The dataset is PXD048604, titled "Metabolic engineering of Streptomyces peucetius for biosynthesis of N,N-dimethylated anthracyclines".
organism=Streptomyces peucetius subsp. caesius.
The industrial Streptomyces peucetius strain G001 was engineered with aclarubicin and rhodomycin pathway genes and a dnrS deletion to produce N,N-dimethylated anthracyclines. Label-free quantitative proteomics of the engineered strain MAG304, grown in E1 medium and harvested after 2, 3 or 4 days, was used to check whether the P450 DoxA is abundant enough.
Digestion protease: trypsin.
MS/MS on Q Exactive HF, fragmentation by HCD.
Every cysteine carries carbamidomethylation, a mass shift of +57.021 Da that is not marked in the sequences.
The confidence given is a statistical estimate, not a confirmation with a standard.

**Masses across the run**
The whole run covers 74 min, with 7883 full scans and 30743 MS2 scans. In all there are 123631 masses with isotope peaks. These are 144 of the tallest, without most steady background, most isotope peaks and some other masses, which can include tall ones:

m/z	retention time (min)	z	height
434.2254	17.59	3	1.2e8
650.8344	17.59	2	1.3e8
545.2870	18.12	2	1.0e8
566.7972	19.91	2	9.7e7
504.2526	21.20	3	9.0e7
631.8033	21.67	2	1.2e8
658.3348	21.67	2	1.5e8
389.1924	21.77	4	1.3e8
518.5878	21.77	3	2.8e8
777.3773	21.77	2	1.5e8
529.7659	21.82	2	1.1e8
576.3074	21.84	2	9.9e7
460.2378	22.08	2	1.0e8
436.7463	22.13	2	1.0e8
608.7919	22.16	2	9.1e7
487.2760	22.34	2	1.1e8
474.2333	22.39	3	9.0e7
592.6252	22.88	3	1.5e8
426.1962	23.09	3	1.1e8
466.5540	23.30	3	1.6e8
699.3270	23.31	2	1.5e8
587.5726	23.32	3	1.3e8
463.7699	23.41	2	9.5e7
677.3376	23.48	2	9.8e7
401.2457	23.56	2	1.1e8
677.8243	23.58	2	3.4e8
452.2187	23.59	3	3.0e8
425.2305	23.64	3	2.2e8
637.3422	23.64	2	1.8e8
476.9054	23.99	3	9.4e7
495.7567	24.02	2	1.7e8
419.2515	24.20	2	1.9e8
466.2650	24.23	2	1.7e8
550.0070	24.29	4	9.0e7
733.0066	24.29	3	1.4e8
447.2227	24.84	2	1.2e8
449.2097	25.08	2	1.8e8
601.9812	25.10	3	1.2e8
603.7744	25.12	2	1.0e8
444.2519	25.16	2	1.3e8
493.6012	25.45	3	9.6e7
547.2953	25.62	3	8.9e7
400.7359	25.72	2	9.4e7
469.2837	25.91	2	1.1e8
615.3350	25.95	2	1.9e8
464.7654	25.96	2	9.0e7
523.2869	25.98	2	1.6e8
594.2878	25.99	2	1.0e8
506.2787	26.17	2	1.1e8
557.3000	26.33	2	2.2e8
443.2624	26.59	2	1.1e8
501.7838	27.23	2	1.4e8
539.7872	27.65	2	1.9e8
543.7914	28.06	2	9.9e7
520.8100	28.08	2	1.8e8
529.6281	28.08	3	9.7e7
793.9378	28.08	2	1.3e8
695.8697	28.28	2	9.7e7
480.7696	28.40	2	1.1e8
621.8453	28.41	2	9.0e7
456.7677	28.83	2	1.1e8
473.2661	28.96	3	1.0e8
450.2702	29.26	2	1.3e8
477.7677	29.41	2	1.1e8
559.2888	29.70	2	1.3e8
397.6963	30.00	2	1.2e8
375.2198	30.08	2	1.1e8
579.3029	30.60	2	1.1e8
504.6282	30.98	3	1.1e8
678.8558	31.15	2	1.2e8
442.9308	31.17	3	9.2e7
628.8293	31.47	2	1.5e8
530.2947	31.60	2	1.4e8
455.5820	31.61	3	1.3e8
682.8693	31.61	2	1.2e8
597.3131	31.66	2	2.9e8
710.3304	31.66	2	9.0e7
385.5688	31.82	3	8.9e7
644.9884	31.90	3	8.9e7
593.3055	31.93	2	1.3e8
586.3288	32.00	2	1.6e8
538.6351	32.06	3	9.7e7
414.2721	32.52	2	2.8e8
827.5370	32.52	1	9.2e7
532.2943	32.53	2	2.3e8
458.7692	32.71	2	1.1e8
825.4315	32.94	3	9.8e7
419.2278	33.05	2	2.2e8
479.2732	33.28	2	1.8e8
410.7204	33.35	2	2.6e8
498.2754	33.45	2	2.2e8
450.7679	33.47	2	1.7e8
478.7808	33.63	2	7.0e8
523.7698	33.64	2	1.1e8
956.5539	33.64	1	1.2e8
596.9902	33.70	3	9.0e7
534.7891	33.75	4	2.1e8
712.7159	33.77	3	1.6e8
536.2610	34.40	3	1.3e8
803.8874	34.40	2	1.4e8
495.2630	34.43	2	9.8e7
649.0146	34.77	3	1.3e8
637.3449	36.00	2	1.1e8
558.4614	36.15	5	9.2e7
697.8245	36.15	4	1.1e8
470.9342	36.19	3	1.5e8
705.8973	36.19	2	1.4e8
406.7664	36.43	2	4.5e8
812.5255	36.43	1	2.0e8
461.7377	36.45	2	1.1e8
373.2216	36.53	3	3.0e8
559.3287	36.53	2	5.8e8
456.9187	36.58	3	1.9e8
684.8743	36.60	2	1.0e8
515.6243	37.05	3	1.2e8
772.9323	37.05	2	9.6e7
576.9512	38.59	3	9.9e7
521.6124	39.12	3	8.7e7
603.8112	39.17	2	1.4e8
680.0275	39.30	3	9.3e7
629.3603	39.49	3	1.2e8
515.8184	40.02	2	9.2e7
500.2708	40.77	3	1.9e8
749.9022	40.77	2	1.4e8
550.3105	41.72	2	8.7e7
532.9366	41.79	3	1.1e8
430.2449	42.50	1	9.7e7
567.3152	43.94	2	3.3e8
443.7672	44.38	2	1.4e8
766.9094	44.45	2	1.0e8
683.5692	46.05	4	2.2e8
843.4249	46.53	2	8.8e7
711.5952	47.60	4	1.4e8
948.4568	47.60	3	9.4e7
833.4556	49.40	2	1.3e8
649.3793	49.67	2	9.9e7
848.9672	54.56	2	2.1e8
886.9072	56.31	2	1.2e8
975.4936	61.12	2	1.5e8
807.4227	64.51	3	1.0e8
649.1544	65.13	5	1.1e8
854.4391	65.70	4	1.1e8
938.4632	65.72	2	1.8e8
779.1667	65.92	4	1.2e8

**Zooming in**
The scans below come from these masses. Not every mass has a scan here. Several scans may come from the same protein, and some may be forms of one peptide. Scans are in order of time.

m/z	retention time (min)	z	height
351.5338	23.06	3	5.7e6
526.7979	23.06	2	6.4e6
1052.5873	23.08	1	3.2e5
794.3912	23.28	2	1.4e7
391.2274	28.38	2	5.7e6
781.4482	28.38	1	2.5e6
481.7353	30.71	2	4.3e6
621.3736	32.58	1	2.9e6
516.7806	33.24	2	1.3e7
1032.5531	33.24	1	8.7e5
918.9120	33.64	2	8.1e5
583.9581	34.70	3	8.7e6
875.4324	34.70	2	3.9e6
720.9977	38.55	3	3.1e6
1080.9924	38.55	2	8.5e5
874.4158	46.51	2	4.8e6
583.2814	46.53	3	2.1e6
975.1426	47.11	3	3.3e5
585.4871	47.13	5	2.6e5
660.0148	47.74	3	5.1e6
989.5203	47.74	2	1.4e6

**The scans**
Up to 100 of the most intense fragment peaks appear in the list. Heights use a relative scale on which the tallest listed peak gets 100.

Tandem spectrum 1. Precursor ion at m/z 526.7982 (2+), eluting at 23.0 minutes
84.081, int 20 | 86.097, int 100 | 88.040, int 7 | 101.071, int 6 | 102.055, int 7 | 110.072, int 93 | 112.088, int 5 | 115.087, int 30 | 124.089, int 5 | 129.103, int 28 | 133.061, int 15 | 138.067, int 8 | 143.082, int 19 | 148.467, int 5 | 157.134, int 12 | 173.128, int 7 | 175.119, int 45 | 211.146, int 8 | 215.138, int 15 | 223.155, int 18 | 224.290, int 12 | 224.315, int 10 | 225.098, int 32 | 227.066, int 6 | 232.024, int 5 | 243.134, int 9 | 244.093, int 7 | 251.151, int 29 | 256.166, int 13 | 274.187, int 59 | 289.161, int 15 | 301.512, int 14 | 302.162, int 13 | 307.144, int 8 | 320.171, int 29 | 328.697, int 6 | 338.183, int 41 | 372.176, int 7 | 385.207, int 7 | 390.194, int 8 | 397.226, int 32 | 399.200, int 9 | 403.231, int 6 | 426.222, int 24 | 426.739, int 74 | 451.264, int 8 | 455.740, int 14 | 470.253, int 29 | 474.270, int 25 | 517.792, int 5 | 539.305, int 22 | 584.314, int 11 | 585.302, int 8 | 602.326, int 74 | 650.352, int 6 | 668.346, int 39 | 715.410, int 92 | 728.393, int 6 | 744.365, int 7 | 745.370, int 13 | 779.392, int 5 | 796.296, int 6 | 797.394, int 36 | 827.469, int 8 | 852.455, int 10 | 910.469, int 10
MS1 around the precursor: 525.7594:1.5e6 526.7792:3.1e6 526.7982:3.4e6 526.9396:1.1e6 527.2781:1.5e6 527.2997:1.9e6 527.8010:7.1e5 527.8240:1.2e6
Likeliest peptide: LSHLQAEVR (99%)
Fragment assignments: 86.10: immonium L/I | 101.07: immonium Q | 102.06: immonium E | 110.07: immonium H | 112.09: immonium R-NH3 | 173.13: a2 | 175.12: y1 | 223.16: internal HL-CO | 225.10: internal SH | 251.15: internal HL | 274.19: y2 | 320.17: b3-H2O | 338.18: b3 | 403.23: y3 | 426.74: y7++ | 451.26: b4 | 470.25: y8++ | 474.27: y4 | 517.79: precursor-H2O++ | 584.31: y5-H2O | 585.30: y5-NH3 | 602.33: y5 | 715.41: y6

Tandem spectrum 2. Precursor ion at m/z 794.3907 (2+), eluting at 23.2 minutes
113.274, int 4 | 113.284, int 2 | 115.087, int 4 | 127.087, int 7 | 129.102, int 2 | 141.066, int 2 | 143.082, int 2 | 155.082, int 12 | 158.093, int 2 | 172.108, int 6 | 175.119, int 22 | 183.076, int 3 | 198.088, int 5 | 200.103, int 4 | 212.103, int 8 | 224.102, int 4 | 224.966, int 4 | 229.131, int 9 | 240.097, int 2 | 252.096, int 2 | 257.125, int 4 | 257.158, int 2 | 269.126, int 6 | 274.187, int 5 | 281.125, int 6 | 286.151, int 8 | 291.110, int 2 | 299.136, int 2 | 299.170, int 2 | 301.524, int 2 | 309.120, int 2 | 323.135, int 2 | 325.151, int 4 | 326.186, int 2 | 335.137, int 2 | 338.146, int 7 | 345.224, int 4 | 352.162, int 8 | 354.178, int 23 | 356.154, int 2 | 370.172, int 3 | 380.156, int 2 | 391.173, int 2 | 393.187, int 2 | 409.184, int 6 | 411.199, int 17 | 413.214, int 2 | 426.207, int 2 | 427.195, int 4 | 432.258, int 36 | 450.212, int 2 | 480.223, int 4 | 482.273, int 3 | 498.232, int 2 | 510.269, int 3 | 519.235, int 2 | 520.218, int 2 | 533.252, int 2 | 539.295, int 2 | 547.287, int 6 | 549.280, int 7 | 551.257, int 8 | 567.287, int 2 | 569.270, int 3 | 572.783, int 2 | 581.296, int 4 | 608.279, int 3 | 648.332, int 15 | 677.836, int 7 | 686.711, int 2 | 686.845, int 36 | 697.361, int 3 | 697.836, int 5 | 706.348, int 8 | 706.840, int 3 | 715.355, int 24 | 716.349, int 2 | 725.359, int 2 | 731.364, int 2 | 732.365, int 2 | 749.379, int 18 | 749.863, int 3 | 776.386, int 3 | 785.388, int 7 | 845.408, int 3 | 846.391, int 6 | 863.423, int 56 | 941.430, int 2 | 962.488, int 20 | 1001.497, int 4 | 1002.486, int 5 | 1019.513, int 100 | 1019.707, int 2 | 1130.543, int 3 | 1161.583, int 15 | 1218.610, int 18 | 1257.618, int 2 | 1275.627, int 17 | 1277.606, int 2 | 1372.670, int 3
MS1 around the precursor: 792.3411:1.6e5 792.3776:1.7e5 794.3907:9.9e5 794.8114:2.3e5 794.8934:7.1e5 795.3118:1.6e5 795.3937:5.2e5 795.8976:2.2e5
Likeliest peptide: unknown

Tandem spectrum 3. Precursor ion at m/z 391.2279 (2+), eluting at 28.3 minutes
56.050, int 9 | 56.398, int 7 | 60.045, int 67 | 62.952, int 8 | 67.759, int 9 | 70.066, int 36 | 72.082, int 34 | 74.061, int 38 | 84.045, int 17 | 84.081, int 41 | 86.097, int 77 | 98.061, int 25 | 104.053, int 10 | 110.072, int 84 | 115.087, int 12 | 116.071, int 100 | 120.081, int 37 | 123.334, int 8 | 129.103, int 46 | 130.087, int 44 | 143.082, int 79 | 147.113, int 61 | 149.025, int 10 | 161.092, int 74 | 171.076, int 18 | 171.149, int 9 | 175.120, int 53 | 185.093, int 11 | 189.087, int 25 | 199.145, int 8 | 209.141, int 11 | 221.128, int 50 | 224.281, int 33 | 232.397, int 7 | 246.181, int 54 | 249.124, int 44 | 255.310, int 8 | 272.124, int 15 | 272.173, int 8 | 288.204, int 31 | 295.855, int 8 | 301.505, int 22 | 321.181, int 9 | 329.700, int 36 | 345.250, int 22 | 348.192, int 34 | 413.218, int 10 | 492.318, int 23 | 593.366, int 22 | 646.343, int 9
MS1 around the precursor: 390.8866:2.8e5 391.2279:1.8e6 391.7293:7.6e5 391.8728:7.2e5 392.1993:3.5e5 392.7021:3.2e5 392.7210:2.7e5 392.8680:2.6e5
Likeliest peptide: STTFVVK (99%)
Fragment assignments: 60.05: a1 | 72.08: immonium V | 74.06: immonium T | 84.08: immonium K-NH3 | 120.08: immonium F | 129.10: y1-H2O | 130.09: y1-NH3 | 147.11: y1 | 161.09: a2 | 171.08: b2-H2O | 189.09: b2 | 246.18: y2 | 272.12: b3-H2O | 345.25: y3 | 348.19: internal TFV | 492.32: y4 | 593.37: y5

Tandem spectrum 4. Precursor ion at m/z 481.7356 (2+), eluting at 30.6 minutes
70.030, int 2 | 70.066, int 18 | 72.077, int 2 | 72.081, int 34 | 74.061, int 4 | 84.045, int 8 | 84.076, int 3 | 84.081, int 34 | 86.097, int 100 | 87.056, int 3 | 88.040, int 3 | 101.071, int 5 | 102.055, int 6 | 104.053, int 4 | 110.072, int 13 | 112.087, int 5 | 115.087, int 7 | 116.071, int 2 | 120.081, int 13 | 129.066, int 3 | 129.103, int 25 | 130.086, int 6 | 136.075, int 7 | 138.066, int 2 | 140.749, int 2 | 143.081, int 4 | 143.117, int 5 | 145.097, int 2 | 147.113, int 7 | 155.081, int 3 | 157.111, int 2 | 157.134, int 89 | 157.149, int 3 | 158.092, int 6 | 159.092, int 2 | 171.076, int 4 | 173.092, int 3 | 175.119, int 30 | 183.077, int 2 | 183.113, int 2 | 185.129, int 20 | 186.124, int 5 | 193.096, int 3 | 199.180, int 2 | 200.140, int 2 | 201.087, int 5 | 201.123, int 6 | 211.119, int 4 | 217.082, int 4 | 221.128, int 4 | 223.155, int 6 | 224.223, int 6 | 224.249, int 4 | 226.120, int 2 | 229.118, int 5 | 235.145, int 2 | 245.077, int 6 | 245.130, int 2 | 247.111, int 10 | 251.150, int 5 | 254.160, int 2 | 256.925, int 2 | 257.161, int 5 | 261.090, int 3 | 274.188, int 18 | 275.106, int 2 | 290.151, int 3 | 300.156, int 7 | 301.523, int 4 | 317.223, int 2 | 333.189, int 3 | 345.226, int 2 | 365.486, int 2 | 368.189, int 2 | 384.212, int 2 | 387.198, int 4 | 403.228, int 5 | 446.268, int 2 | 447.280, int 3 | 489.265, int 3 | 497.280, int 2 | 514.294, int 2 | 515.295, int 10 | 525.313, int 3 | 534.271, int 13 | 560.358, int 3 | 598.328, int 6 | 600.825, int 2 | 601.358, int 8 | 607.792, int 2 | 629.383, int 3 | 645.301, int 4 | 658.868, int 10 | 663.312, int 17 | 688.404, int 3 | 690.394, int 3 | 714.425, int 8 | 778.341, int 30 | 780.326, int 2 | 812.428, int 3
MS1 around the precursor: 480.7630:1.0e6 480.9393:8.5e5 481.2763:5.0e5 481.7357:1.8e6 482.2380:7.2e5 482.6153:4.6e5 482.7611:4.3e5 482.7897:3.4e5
Likeliest peptide: ALDEMEVR (99%)
Fragment assignments: 72.08: immonium V | 84.05: immonium E-H2O | 86.10: immonium L/I | 88.04: immonium D | 102.06: immonium E | 104.05: immonium M | 112.09: immonium R-NH3 | 157.13: a2 | 158.09: y1-NH3 | 175.12: y1 | 185.13: b2 | 201.12: internal LD-CO | 217.08: internal DE-CO | 229.12: internal LD | 245.08: internal DE | 257.16: y2-NH3 | 261.09: internal EM | 274.19: y2 | 300.16: b3 | 403.23: y3 | 534.27: y4 | 645.30: y5-H2O | 663.31: y5 | 778.34: y6

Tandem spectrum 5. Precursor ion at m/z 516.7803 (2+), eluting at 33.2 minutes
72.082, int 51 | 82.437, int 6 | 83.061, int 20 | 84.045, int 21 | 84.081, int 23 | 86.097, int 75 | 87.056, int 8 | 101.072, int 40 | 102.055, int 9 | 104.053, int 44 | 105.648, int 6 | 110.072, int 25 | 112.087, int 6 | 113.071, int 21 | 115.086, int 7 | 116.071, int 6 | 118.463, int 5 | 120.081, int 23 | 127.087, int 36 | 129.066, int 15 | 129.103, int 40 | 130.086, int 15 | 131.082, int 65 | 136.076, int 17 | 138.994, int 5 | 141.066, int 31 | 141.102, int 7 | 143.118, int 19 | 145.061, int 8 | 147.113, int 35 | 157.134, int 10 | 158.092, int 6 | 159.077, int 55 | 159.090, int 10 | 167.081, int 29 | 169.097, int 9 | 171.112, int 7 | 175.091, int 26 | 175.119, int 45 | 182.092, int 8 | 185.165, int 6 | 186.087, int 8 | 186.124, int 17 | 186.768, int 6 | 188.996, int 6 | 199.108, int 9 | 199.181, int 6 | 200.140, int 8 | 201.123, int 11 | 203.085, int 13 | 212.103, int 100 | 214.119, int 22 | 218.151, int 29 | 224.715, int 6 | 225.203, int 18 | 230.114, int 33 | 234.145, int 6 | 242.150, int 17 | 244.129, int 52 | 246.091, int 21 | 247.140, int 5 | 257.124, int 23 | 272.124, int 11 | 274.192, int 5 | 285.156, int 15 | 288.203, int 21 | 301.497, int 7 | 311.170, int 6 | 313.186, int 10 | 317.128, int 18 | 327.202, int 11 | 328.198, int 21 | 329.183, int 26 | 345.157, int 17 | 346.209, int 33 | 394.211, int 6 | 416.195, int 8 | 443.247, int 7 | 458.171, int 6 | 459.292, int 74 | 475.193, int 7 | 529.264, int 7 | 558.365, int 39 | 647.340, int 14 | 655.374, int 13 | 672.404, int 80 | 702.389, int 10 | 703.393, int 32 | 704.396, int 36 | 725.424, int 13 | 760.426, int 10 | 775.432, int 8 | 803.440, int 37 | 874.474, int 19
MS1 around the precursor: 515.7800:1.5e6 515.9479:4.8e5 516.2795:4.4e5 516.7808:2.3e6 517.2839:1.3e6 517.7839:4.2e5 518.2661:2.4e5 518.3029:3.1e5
Likeliest peptide: ASAMNVLQAK (99%)
Fragment assignments: 72.08: immonium V | 84.05: immonium Q-NH3 | 84.08: immonium K-NH3 | 86.10: immonium L/I | 87.06: immonium N | 101.07: immonium Q | 104.05: immonium M | 129.10: y1-H2O | 130.09: y1-NH3 | 131.08: a2 | 141.07: b2-H2O | 147.11: y1 | 159.08: b2 | 175.09: internal AM-CO | 186.12: internal NV-CO | 200.14: y2-H2O | 201.12: y2-NH3 | 203.09: internal AM | 212.10: b3-H2O | 214.12: internal NV | 218.15: y2 | 230.11: b3 | 242.15: internal LQ | 246.09: internal MN | 313.19: internal LQA | 317.13: internal AMN | 327.20: internal NVL | 328.20: y3-H2O | 329.18: y3-NH3 | 345.16: internal MNV | 346.21: y3 | 416.20: internal AMNV | 458.17: b5-NH3 | 459.29: y4 | 475.19: b5 | 558.37: y5 | 655.37: y6-NH3 | 672.40: y6 | 803.44: y7 | 874.47: y8

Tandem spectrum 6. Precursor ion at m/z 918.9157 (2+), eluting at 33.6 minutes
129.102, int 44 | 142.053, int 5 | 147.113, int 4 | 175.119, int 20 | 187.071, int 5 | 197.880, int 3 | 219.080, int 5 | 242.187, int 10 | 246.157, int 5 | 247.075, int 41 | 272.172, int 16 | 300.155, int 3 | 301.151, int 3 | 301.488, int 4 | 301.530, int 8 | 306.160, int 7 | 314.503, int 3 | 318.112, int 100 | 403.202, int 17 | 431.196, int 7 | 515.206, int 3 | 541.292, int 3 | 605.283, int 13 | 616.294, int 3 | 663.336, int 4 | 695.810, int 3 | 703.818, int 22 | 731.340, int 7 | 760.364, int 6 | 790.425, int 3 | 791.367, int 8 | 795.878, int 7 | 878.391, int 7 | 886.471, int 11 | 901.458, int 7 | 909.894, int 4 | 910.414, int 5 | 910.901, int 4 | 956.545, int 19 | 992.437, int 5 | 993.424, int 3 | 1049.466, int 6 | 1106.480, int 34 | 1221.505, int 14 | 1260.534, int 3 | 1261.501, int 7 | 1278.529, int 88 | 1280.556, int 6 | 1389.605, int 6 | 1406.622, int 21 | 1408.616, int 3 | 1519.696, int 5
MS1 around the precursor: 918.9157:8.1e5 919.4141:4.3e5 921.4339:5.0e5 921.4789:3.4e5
Likeliest peptide: MDALKGDGGNSWGNQMR (99%)
Fragment assignments: 175.12: y1 | 187.07: internal DA | 219.08: a2 | 242.19: internal LK | 247.08: b2 | 300.16: internal DAL | 301.15: internal KGD | 306.16: y2 | 318.11: b3 | 403.20: a4 | 431.20: b4 | 605.28: y5 | 703.82: y13++ | 731.34: b7 | 760.36: y14++ | 791.37: y6 | 795.88: y15++ | 878.39: y7 | 992.44: y8 | 1049.47: y9 | 1106.48: y10 | 1221.51: y11 | 1261.50: y12-NH3 | 1278.53: y12 | 1389.61: y13-NH3 | 1406.62: y13 | 1519.70: y14

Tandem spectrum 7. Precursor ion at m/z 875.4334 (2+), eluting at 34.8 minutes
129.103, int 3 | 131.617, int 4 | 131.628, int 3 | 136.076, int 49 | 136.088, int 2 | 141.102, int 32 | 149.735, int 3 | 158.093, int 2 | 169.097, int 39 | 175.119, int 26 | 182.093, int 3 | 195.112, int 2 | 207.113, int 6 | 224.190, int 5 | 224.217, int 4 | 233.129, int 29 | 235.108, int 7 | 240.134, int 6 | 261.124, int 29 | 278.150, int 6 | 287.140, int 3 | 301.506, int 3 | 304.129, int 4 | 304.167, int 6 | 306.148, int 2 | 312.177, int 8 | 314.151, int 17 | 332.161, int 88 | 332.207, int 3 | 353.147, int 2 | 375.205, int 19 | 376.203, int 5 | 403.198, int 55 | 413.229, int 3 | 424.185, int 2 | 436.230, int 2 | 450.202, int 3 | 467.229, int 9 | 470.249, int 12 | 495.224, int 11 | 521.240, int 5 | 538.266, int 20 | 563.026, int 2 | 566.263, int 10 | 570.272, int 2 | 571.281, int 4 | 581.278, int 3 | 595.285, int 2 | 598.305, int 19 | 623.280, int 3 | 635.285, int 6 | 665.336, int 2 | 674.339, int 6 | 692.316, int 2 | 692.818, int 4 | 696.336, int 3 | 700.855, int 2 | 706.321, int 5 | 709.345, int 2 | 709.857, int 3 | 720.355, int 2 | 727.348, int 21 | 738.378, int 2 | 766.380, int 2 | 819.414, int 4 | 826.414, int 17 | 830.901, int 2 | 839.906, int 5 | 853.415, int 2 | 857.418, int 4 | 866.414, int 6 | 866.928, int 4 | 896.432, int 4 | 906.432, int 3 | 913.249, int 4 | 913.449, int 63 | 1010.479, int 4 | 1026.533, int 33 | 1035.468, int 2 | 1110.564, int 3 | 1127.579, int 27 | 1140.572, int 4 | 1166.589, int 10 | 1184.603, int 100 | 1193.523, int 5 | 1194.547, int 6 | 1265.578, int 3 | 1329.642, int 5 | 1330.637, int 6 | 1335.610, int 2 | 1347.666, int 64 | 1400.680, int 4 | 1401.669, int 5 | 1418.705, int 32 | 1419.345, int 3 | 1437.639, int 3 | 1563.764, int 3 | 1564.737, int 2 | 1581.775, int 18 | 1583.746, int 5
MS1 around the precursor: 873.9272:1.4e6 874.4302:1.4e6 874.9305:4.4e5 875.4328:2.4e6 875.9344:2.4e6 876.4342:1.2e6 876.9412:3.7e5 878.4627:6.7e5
Likeliest peptide: APYAYGTLSVEQGTHR (99%)
Fragment assignments: 136.08: immonium Y | 141.10: a2 | 158.09: y1-NH3 | 169.10: b2 | 175.12: y1 | 207.11: internal YA-CO | 233.13: internal PY-CO | 235.11: internal YA | 261.12: internal PY | 304.17: a3 | 312.18: y2 | 314.15: b3-H2O | 332.16: b3 | 375.21: a4 | 403.20: b4 | 413.23: y3 | 470.25: y4 | 495.22: internal PYAY | 538.27: a5 | 566.26: b5 | 581.28: y5-NH3 | 595.29: a6 | 598.31: y5 | 623.28: b6 | 665.34: y12-H2O++ | 674.34: y12++ | 700.86: y13-H2O++ | 706.32: b7-H2O | 709.35: y6-H2O | 709.86: y13++ | 727.35: y6 | 826.41: y7 | 830.90: y15-H2O++ | 839.91: y15++ | 896.43: y8-NH3 | 906.43: b9-H2O | 913.45: y8 | 1026.53: y9 | 1110.56: y10-NH3 | 1127.58: y10 | 1166.59: y11-H2O | 1184.60: y11 | 1330.64: y12-NH3 | 1347.67: y12 | 1400.68: y13-H2O | 1401.67: y13-NH3 | 1418.71: y13 | 1563.76: y14-H2O | 1564.74: y14-NH3 | 1581.78: y14

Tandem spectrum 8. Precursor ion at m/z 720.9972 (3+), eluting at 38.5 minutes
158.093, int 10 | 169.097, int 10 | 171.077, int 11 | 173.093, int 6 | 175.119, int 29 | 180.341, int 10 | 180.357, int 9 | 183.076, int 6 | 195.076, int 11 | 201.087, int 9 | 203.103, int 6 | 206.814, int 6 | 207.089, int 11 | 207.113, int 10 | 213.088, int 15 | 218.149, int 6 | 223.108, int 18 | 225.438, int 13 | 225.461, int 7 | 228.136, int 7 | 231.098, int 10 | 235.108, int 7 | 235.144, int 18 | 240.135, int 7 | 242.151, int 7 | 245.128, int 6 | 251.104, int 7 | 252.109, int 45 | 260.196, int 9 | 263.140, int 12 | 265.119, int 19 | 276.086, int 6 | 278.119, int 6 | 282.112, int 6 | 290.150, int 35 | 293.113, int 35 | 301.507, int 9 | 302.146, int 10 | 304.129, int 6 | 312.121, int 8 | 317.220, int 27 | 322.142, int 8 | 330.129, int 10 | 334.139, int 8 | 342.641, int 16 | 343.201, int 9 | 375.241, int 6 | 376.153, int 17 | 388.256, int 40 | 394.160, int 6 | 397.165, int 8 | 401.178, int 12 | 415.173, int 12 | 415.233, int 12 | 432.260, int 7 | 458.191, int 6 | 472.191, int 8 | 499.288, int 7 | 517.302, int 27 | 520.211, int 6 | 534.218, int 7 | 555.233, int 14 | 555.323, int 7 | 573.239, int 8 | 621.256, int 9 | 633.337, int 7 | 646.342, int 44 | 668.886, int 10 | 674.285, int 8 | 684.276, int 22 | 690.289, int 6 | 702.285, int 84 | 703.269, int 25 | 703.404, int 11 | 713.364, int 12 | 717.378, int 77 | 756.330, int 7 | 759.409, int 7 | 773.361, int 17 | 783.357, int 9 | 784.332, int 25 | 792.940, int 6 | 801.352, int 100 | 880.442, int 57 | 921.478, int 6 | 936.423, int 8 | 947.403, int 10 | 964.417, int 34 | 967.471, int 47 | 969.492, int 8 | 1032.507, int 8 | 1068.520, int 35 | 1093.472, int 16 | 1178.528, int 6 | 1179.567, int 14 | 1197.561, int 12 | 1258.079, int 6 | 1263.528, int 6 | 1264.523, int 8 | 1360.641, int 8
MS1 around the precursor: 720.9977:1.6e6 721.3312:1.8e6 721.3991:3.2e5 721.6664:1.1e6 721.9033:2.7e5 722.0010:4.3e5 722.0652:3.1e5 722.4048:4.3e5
Likeliest peptide: HNYGTEVYETSYAEEAGIK (99%)
Fragment assignments: 173.09: internal AE-CO | 183.08: internal AE-H2O | 201.09: internal AE | 203.10: internal TE-CO | 207.11: internal YA-CO | 213.09: internal TE-H2O | 223.11: internal SY-CO | 231.10: internal TE | 235.11: internal YA | 235.14: internal VY-CO | 242.15: internal AGI | 251.10: internal SY | 252.11: b2 | 260.20: y2 | 263.14: internal VY | 265.12: internal YE-CO | 278.12: b5-H2O++ | 293.11: internal YE | 304.13: internal YGT-H2O | 312.12: internal AEE-H2O | 317.22: y3 | 322.14: internal YGT | 330.13: internal AEE | 342.64: b6-H2O++ | 376.15: internal YET-H2O | 388.26: y4 | 394.16: internal YET | 397.17: b3-H2O | 401.18: b7++ | 415.17: b3 | 472.19: b4 | 499.29: y5-H2O | 517.30: y5 | 555.23: b5-H2O | 573.24: b5 | 646.34: y6 | 674.29: a6 | 684.28: b6-H2O | 702.29: b6 | 717.38: y7 | 773.36: a7 | 784.33: b7-NH3 | 801.35: b7 | 880.44: y8 | 936.42: a8 | 947.40: b8-NH3 | 964.42: b8 | 967.47: y9 | 1068.52: y10 | 1093.47: b9 | 1179.57: y11-H2O | 1197.56: y11 | 1263.53: b11-H2O | 1264.52: b11-NH3 | 1360.64: y12

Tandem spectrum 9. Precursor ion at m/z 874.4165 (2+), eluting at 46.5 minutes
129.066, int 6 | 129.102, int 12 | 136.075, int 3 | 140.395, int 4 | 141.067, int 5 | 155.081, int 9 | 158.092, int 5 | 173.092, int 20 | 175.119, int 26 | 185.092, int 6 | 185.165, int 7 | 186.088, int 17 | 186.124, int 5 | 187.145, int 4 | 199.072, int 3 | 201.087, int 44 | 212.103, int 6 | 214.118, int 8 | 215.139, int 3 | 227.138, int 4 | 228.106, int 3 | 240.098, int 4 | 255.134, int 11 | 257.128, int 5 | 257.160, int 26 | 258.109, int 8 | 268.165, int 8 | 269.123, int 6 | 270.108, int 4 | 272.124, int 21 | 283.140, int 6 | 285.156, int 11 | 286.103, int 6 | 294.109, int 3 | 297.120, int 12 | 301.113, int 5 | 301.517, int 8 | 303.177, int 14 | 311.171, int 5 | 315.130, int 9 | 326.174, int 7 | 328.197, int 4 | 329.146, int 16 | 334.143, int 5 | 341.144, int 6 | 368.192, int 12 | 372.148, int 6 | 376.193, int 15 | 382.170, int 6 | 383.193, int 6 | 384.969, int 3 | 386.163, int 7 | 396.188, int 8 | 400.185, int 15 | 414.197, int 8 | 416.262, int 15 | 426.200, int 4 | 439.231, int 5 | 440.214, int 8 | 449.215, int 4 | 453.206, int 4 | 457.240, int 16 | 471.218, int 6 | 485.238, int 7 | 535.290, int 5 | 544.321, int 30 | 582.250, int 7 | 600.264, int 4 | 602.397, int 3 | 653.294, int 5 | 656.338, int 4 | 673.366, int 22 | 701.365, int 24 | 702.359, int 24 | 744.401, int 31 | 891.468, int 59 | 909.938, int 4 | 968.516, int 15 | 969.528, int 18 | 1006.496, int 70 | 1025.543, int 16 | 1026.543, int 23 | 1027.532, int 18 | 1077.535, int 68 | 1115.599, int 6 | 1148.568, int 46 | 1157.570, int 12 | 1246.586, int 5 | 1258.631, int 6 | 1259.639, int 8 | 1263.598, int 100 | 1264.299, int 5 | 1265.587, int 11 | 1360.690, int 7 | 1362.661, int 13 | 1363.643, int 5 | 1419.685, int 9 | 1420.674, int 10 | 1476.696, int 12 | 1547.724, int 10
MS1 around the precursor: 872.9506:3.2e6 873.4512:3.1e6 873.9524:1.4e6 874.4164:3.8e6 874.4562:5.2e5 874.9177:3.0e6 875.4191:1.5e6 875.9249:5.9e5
Likeliest peptide: AEAGGVDAADFAEQLQR (99%)
Fragment assignments: 129.07: internal AG | 158.09: y1-NH3 | 173.09: a2 | 175.12: y1 | 186.09: internal AGG | 201.09: b2 | 214.12: internal GGV | 240.10: internal EQ-H2O | 258.11: internal EQ | 272.12: b3 | 285.16: internal AGGV | 303.18: y2 | 315.13: internal EAGG | 329.15: b4 | 334.14: internal ADF | 416.26: y3 | 457.24: a6 | 485.24: b6 | 544.32: y4 | 582.25: b7-H2O | 600.26: b7 | 653.29: b8-H2O | 656.34: y5-NH3 | 673.37: y5 | 744.40: y6 | 891.47: y7 | 1006.50: y8 | 1077.54: y9 | 1148.57: y10 | 1263.60: y11 | 1362.66: y12 | 1419.69: y13

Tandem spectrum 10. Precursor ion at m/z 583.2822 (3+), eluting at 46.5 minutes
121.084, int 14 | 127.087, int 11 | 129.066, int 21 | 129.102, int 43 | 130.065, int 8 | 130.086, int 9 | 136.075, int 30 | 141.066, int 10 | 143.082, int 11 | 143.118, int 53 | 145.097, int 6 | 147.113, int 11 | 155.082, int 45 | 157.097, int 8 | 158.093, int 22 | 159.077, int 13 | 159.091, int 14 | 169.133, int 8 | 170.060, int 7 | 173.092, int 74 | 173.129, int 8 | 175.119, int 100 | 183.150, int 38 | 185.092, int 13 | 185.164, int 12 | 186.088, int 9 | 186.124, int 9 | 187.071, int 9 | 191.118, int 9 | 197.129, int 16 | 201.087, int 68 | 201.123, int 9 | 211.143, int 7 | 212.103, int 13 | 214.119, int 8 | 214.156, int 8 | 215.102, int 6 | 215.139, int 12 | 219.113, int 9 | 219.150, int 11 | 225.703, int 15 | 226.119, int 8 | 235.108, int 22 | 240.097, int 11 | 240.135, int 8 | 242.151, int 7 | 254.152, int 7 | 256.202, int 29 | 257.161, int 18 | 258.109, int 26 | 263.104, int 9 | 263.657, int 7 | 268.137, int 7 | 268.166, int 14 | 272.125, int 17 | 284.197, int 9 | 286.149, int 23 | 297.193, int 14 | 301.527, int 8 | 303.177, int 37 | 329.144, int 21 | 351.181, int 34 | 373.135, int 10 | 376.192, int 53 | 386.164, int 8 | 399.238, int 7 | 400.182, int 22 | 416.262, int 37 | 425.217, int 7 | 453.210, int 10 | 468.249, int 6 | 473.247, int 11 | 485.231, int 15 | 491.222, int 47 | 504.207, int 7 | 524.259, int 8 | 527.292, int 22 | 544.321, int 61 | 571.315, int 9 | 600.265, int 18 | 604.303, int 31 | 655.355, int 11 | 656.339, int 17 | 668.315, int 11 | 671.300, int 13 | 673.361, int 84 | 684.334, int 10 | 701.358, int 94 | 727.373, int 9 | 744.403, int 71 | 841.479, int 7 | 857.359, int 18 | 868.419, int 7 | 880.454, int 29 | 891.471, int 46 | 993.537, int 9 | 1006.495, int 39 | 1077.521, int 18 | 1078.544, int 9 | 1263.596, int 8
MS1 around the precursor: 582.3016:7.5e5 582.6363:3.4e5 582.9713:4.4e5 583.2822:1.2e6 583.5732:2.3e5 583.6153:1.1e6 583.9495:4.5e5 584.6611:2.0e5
The same neutral mass as scan 9, at another charge and at about the same time. Shared peaks include that scan's y3, y4, y5, y6, y7, y8, y9 and y11.
Likeliest peptide: AEAGGVDAADFAEQLQR (99%)
Fragment assignments: 129.07: internal AG | 129.10: internal GV-CO | 143.08: internal AA | 157.10: internal GV | 158.09: y1-NH3 | 159.08: internal DA-CO | 173.09: a2 | 175.12: y1 | 186.09: internal AGG | 187.07: internal DA | 191.12: internal FA-CO | 201.09: b2 | 214.12: internal GGV | 214.16: internal QL-CO | 215.10: internal VD | 219.11: internal FA | 235.11: internal DF-CO | 240.10: internal EQ-H2O | 242.15: internal QL | 258.11: internal EQ | 263.10: internal DF | 272.13: b3 | 286.15: y2-NH3 | 303.18: y2 | 329.14: b4 | 373.14: internal DAAD | 386.16: b5 | 399.24: y3-NH3 | 416.26: y3 | 485.23: b6 | 527.29: y4-NH3 | 544.32: y4 | 600.27: b7 | 655.36: y5-H2O | 656.34: y5-NH3 | 671.30: b8 | 673.36: y5 | 727.37: y6-NH3 | 744.40: y6 | 857.36: b10 | 891.47: y7 | 1006.50: y8 | 1077.52: y9 | 1263.60: y11
Probably mixed in: ATLTTTMGPGIPLDSNR (3+), giving 376.19: y3 | 491.22: y4 | 604.30: y5 | 701.36: y6

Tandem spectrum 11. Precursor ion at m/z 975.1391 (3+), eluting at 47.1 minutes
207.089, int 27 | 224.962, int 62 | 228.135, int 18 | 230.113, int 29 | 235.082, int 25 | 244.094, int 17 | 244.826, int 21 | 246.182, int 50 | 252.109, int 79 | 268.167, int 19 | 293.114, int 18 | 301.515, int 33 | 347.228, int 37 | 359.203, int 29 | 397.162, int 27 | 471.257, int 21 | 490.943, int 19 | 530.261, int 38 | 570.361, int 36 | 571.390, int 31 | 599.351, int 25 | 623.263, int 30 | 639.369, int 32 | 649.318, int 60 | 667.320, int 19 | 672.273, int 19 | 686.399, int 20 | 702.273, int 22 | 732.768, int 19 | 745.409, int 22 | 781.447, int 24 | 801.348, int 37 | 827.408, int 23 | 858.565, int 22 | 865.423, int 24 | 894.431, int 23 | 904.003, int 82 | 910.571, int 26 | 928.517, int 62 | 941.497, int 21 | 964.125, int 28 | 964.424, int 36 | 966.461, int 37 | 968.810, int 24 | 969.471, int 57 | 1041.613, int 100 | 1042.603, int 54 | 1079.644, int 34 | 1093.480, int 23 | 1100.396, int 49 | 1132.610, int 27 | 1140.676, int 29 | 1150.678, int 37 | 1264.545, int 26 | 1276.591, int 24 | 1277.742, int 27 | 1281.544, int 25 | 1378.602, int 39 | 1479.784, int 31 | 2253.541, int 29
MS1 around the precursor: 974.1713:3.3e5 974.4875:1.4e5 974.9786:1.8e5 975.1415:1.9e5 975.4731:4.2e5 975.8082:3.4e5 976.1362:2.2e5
Against scan 8, the neutral mass is about 762.43 Da heavier. Recurring here: that scan's b2, b6, b7, b8 and b9. Shifted by that mass: that scan's y3 to 1079.64 (y10 here), y4 to 1150.68 (y11 here), y7 to 1479.78 (y14 here).
Likeliest peptide: HNYGTEVYETSYAEEAGIKSTTFVVK (90%)
Fragment assignments: 235.08: b2-NH3 | 246.18: y2 | 252.11: b2 | 397.16: b3-H2O | 702.27: b6 | 781.45: y7 | 801.35: b7 | 964.42: b8 | 969.47: precursor-NH3+++ | 1079.64: y10 | 1093.48: b9 | 1150.68: y11 | 1281.54: b11 | 1479.78: y14

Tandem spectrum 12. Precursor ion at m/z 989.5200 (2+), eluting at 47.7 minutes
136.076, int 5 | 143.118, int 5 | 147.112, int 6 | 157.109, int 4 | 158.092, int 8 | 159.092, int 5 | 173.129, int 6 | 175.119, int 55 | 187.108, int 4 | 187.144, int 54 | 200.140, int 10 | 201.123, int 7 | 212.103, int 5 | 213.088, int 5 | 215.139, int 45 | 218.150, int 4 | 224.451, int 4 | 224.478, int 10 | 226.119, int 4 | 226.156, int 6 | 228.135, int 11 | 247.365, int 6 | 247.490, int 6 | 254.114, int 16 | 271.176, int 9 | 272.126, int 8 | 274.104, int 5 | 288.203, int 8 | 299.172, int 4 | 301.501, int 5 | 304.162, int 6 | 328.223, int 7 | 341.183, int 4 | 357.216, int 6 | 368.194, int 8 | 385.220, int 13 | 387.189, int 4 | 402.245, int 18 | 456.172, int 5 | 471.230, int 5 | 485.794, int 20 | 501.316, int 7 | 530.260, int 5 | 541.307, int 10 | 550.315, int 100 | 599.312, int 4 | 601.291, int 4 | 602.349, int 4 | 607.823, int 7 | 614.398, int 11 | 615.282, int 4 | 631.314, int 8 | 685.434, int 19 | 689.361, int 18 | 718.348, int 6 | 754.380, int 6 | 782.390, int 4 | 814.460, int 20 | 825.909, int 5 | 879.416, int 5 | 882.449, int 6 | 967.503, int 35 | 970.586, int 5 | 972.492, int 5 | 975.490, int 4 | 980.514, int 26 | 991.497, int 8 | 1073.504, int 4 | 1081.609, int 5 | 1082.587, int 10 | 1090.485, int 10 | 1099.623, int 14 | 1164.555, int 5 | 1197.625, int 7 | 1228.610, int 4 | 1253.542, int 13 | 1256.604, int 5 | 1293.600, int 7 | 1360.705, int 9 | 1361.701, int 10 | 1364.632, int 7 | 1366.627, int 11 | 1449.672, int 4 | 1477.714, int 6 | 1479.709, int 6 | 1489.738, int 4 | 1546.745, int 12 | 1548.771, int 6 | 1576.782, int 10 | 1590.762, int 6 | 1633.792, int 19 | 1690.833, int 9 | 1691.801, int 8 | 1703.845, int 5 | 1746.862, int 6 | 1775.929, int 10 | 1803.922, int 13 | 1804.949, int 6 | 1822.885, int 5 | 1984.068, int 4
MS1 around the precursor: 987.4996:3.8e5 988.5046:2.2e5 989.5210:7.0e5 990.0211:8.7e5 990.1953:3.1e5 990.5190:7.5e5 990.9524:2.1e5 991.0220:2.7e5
Likeliest peptide: TLLSGEYDEREALVNIR (99%)
Fragment assignments: 136.08: immonium Y | 157.11: y1-H2O | 158.09: y1-NH3 | 173.13: internal LS-CO | 175.12: y1 | 187.14: a2 | 200.14: internal NI-CO | 201.12: internal LS | 215.14: b2 | 228.14: internal NI | 271.18: y2-NH3 | 274.10: internal SGE | 288.20: y2 | 328.22: b3 | 385.22: y3-NH3 | 387.19: internal LSGE | 402.25: y3 | 485.79: y8++ | 501.32: y4 | 541.31: y9-H2O++ | 550.32: y9++ | 599.31: y10-NH3++ | 607.82: y10++ | 614.40: y5 | 685.43: y6 | 689.36: y11++ | 782.39: y13++ | 825.91: y14++ | 879.42: b8 | 882.45: y15++ | 970.59: y8 | 980.51: precursor-H2O++ | 1081.61: y9-H2O | 1082.59: y9-NH3 | 1099.62: y9 | 1164.56: b10 | 1197.63: y10-NH3 | 1293.60: b11 | 1364.63: b12 | 1477.71: b13 | 1489.74: y12-NH3 | 1546.75: y13-NH3 | 1576.78: b14 | 1633.79: y14-NH3 | 1690.83: b15 | 1746.86: y15-NH3 | 1775.93: a16 | 1803.92: b16

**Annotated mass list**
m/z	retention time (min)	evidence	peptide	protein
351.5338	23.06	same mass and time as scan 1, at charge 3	LSHLQAEVR	prfB
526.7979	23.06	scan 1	LSHLQAEVR	prfB
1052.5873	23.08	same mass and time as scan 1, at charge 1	LSHLQAEVR	prfB
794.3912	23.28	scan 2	unknown	-
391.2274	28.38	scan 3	STTFVVK	prfB
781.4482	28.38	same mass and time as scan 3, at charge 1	STTFVVK	prfB
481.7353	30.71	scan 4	ALDEMEVR	prfB
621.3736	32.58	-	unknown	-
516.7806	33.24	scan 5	ASAMNVLQAK	prfB
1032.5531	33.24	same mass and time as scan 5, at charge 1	ASAMNVLQAK	prfB
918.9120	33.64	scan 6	MDALKGDGGNSWGNQMR	prfB
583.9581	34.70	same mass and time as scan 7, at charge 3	APYAYGTLSVEQGTHR	prfB
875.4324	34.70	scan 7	APYAYGTLSVEQGTHR	prfB
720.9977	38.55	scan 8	HNYGTEVYETSYAEEAGIK	prfB
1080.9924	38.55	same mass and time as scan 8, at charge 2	HNYGTEVYETSYAEEAGIK	prfB
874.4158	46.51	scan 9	AEAGGVDAADFAEQLQR	prfB
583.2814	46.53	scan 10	AEAGGVDAADFAEQLQR	prfB
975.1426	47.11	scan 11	HNYGTEVYETSYAEEAGIKSTTFVVK	prfB
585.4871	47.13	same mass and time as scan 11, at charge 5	HNYGTEVYETSYAEEAGIKSTTFVVK	prfB
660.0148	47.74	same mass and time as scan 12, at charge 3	TLLSGEYDEREALVNIR	prfB
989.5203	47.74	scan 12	TLLSGEYDEREALVNIR	prfB

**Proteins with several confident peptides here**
- Scans 1, 3, 4, 5, 6, 7, 8, 9, 10, 11 and 12: 10 peptides of Peptide chain release factor 2 (prfB, A0ABY6I5Y6). These scans cover residues 59-67, 108-149, 158-199, 284-293 and 306-322 of its 368 residues.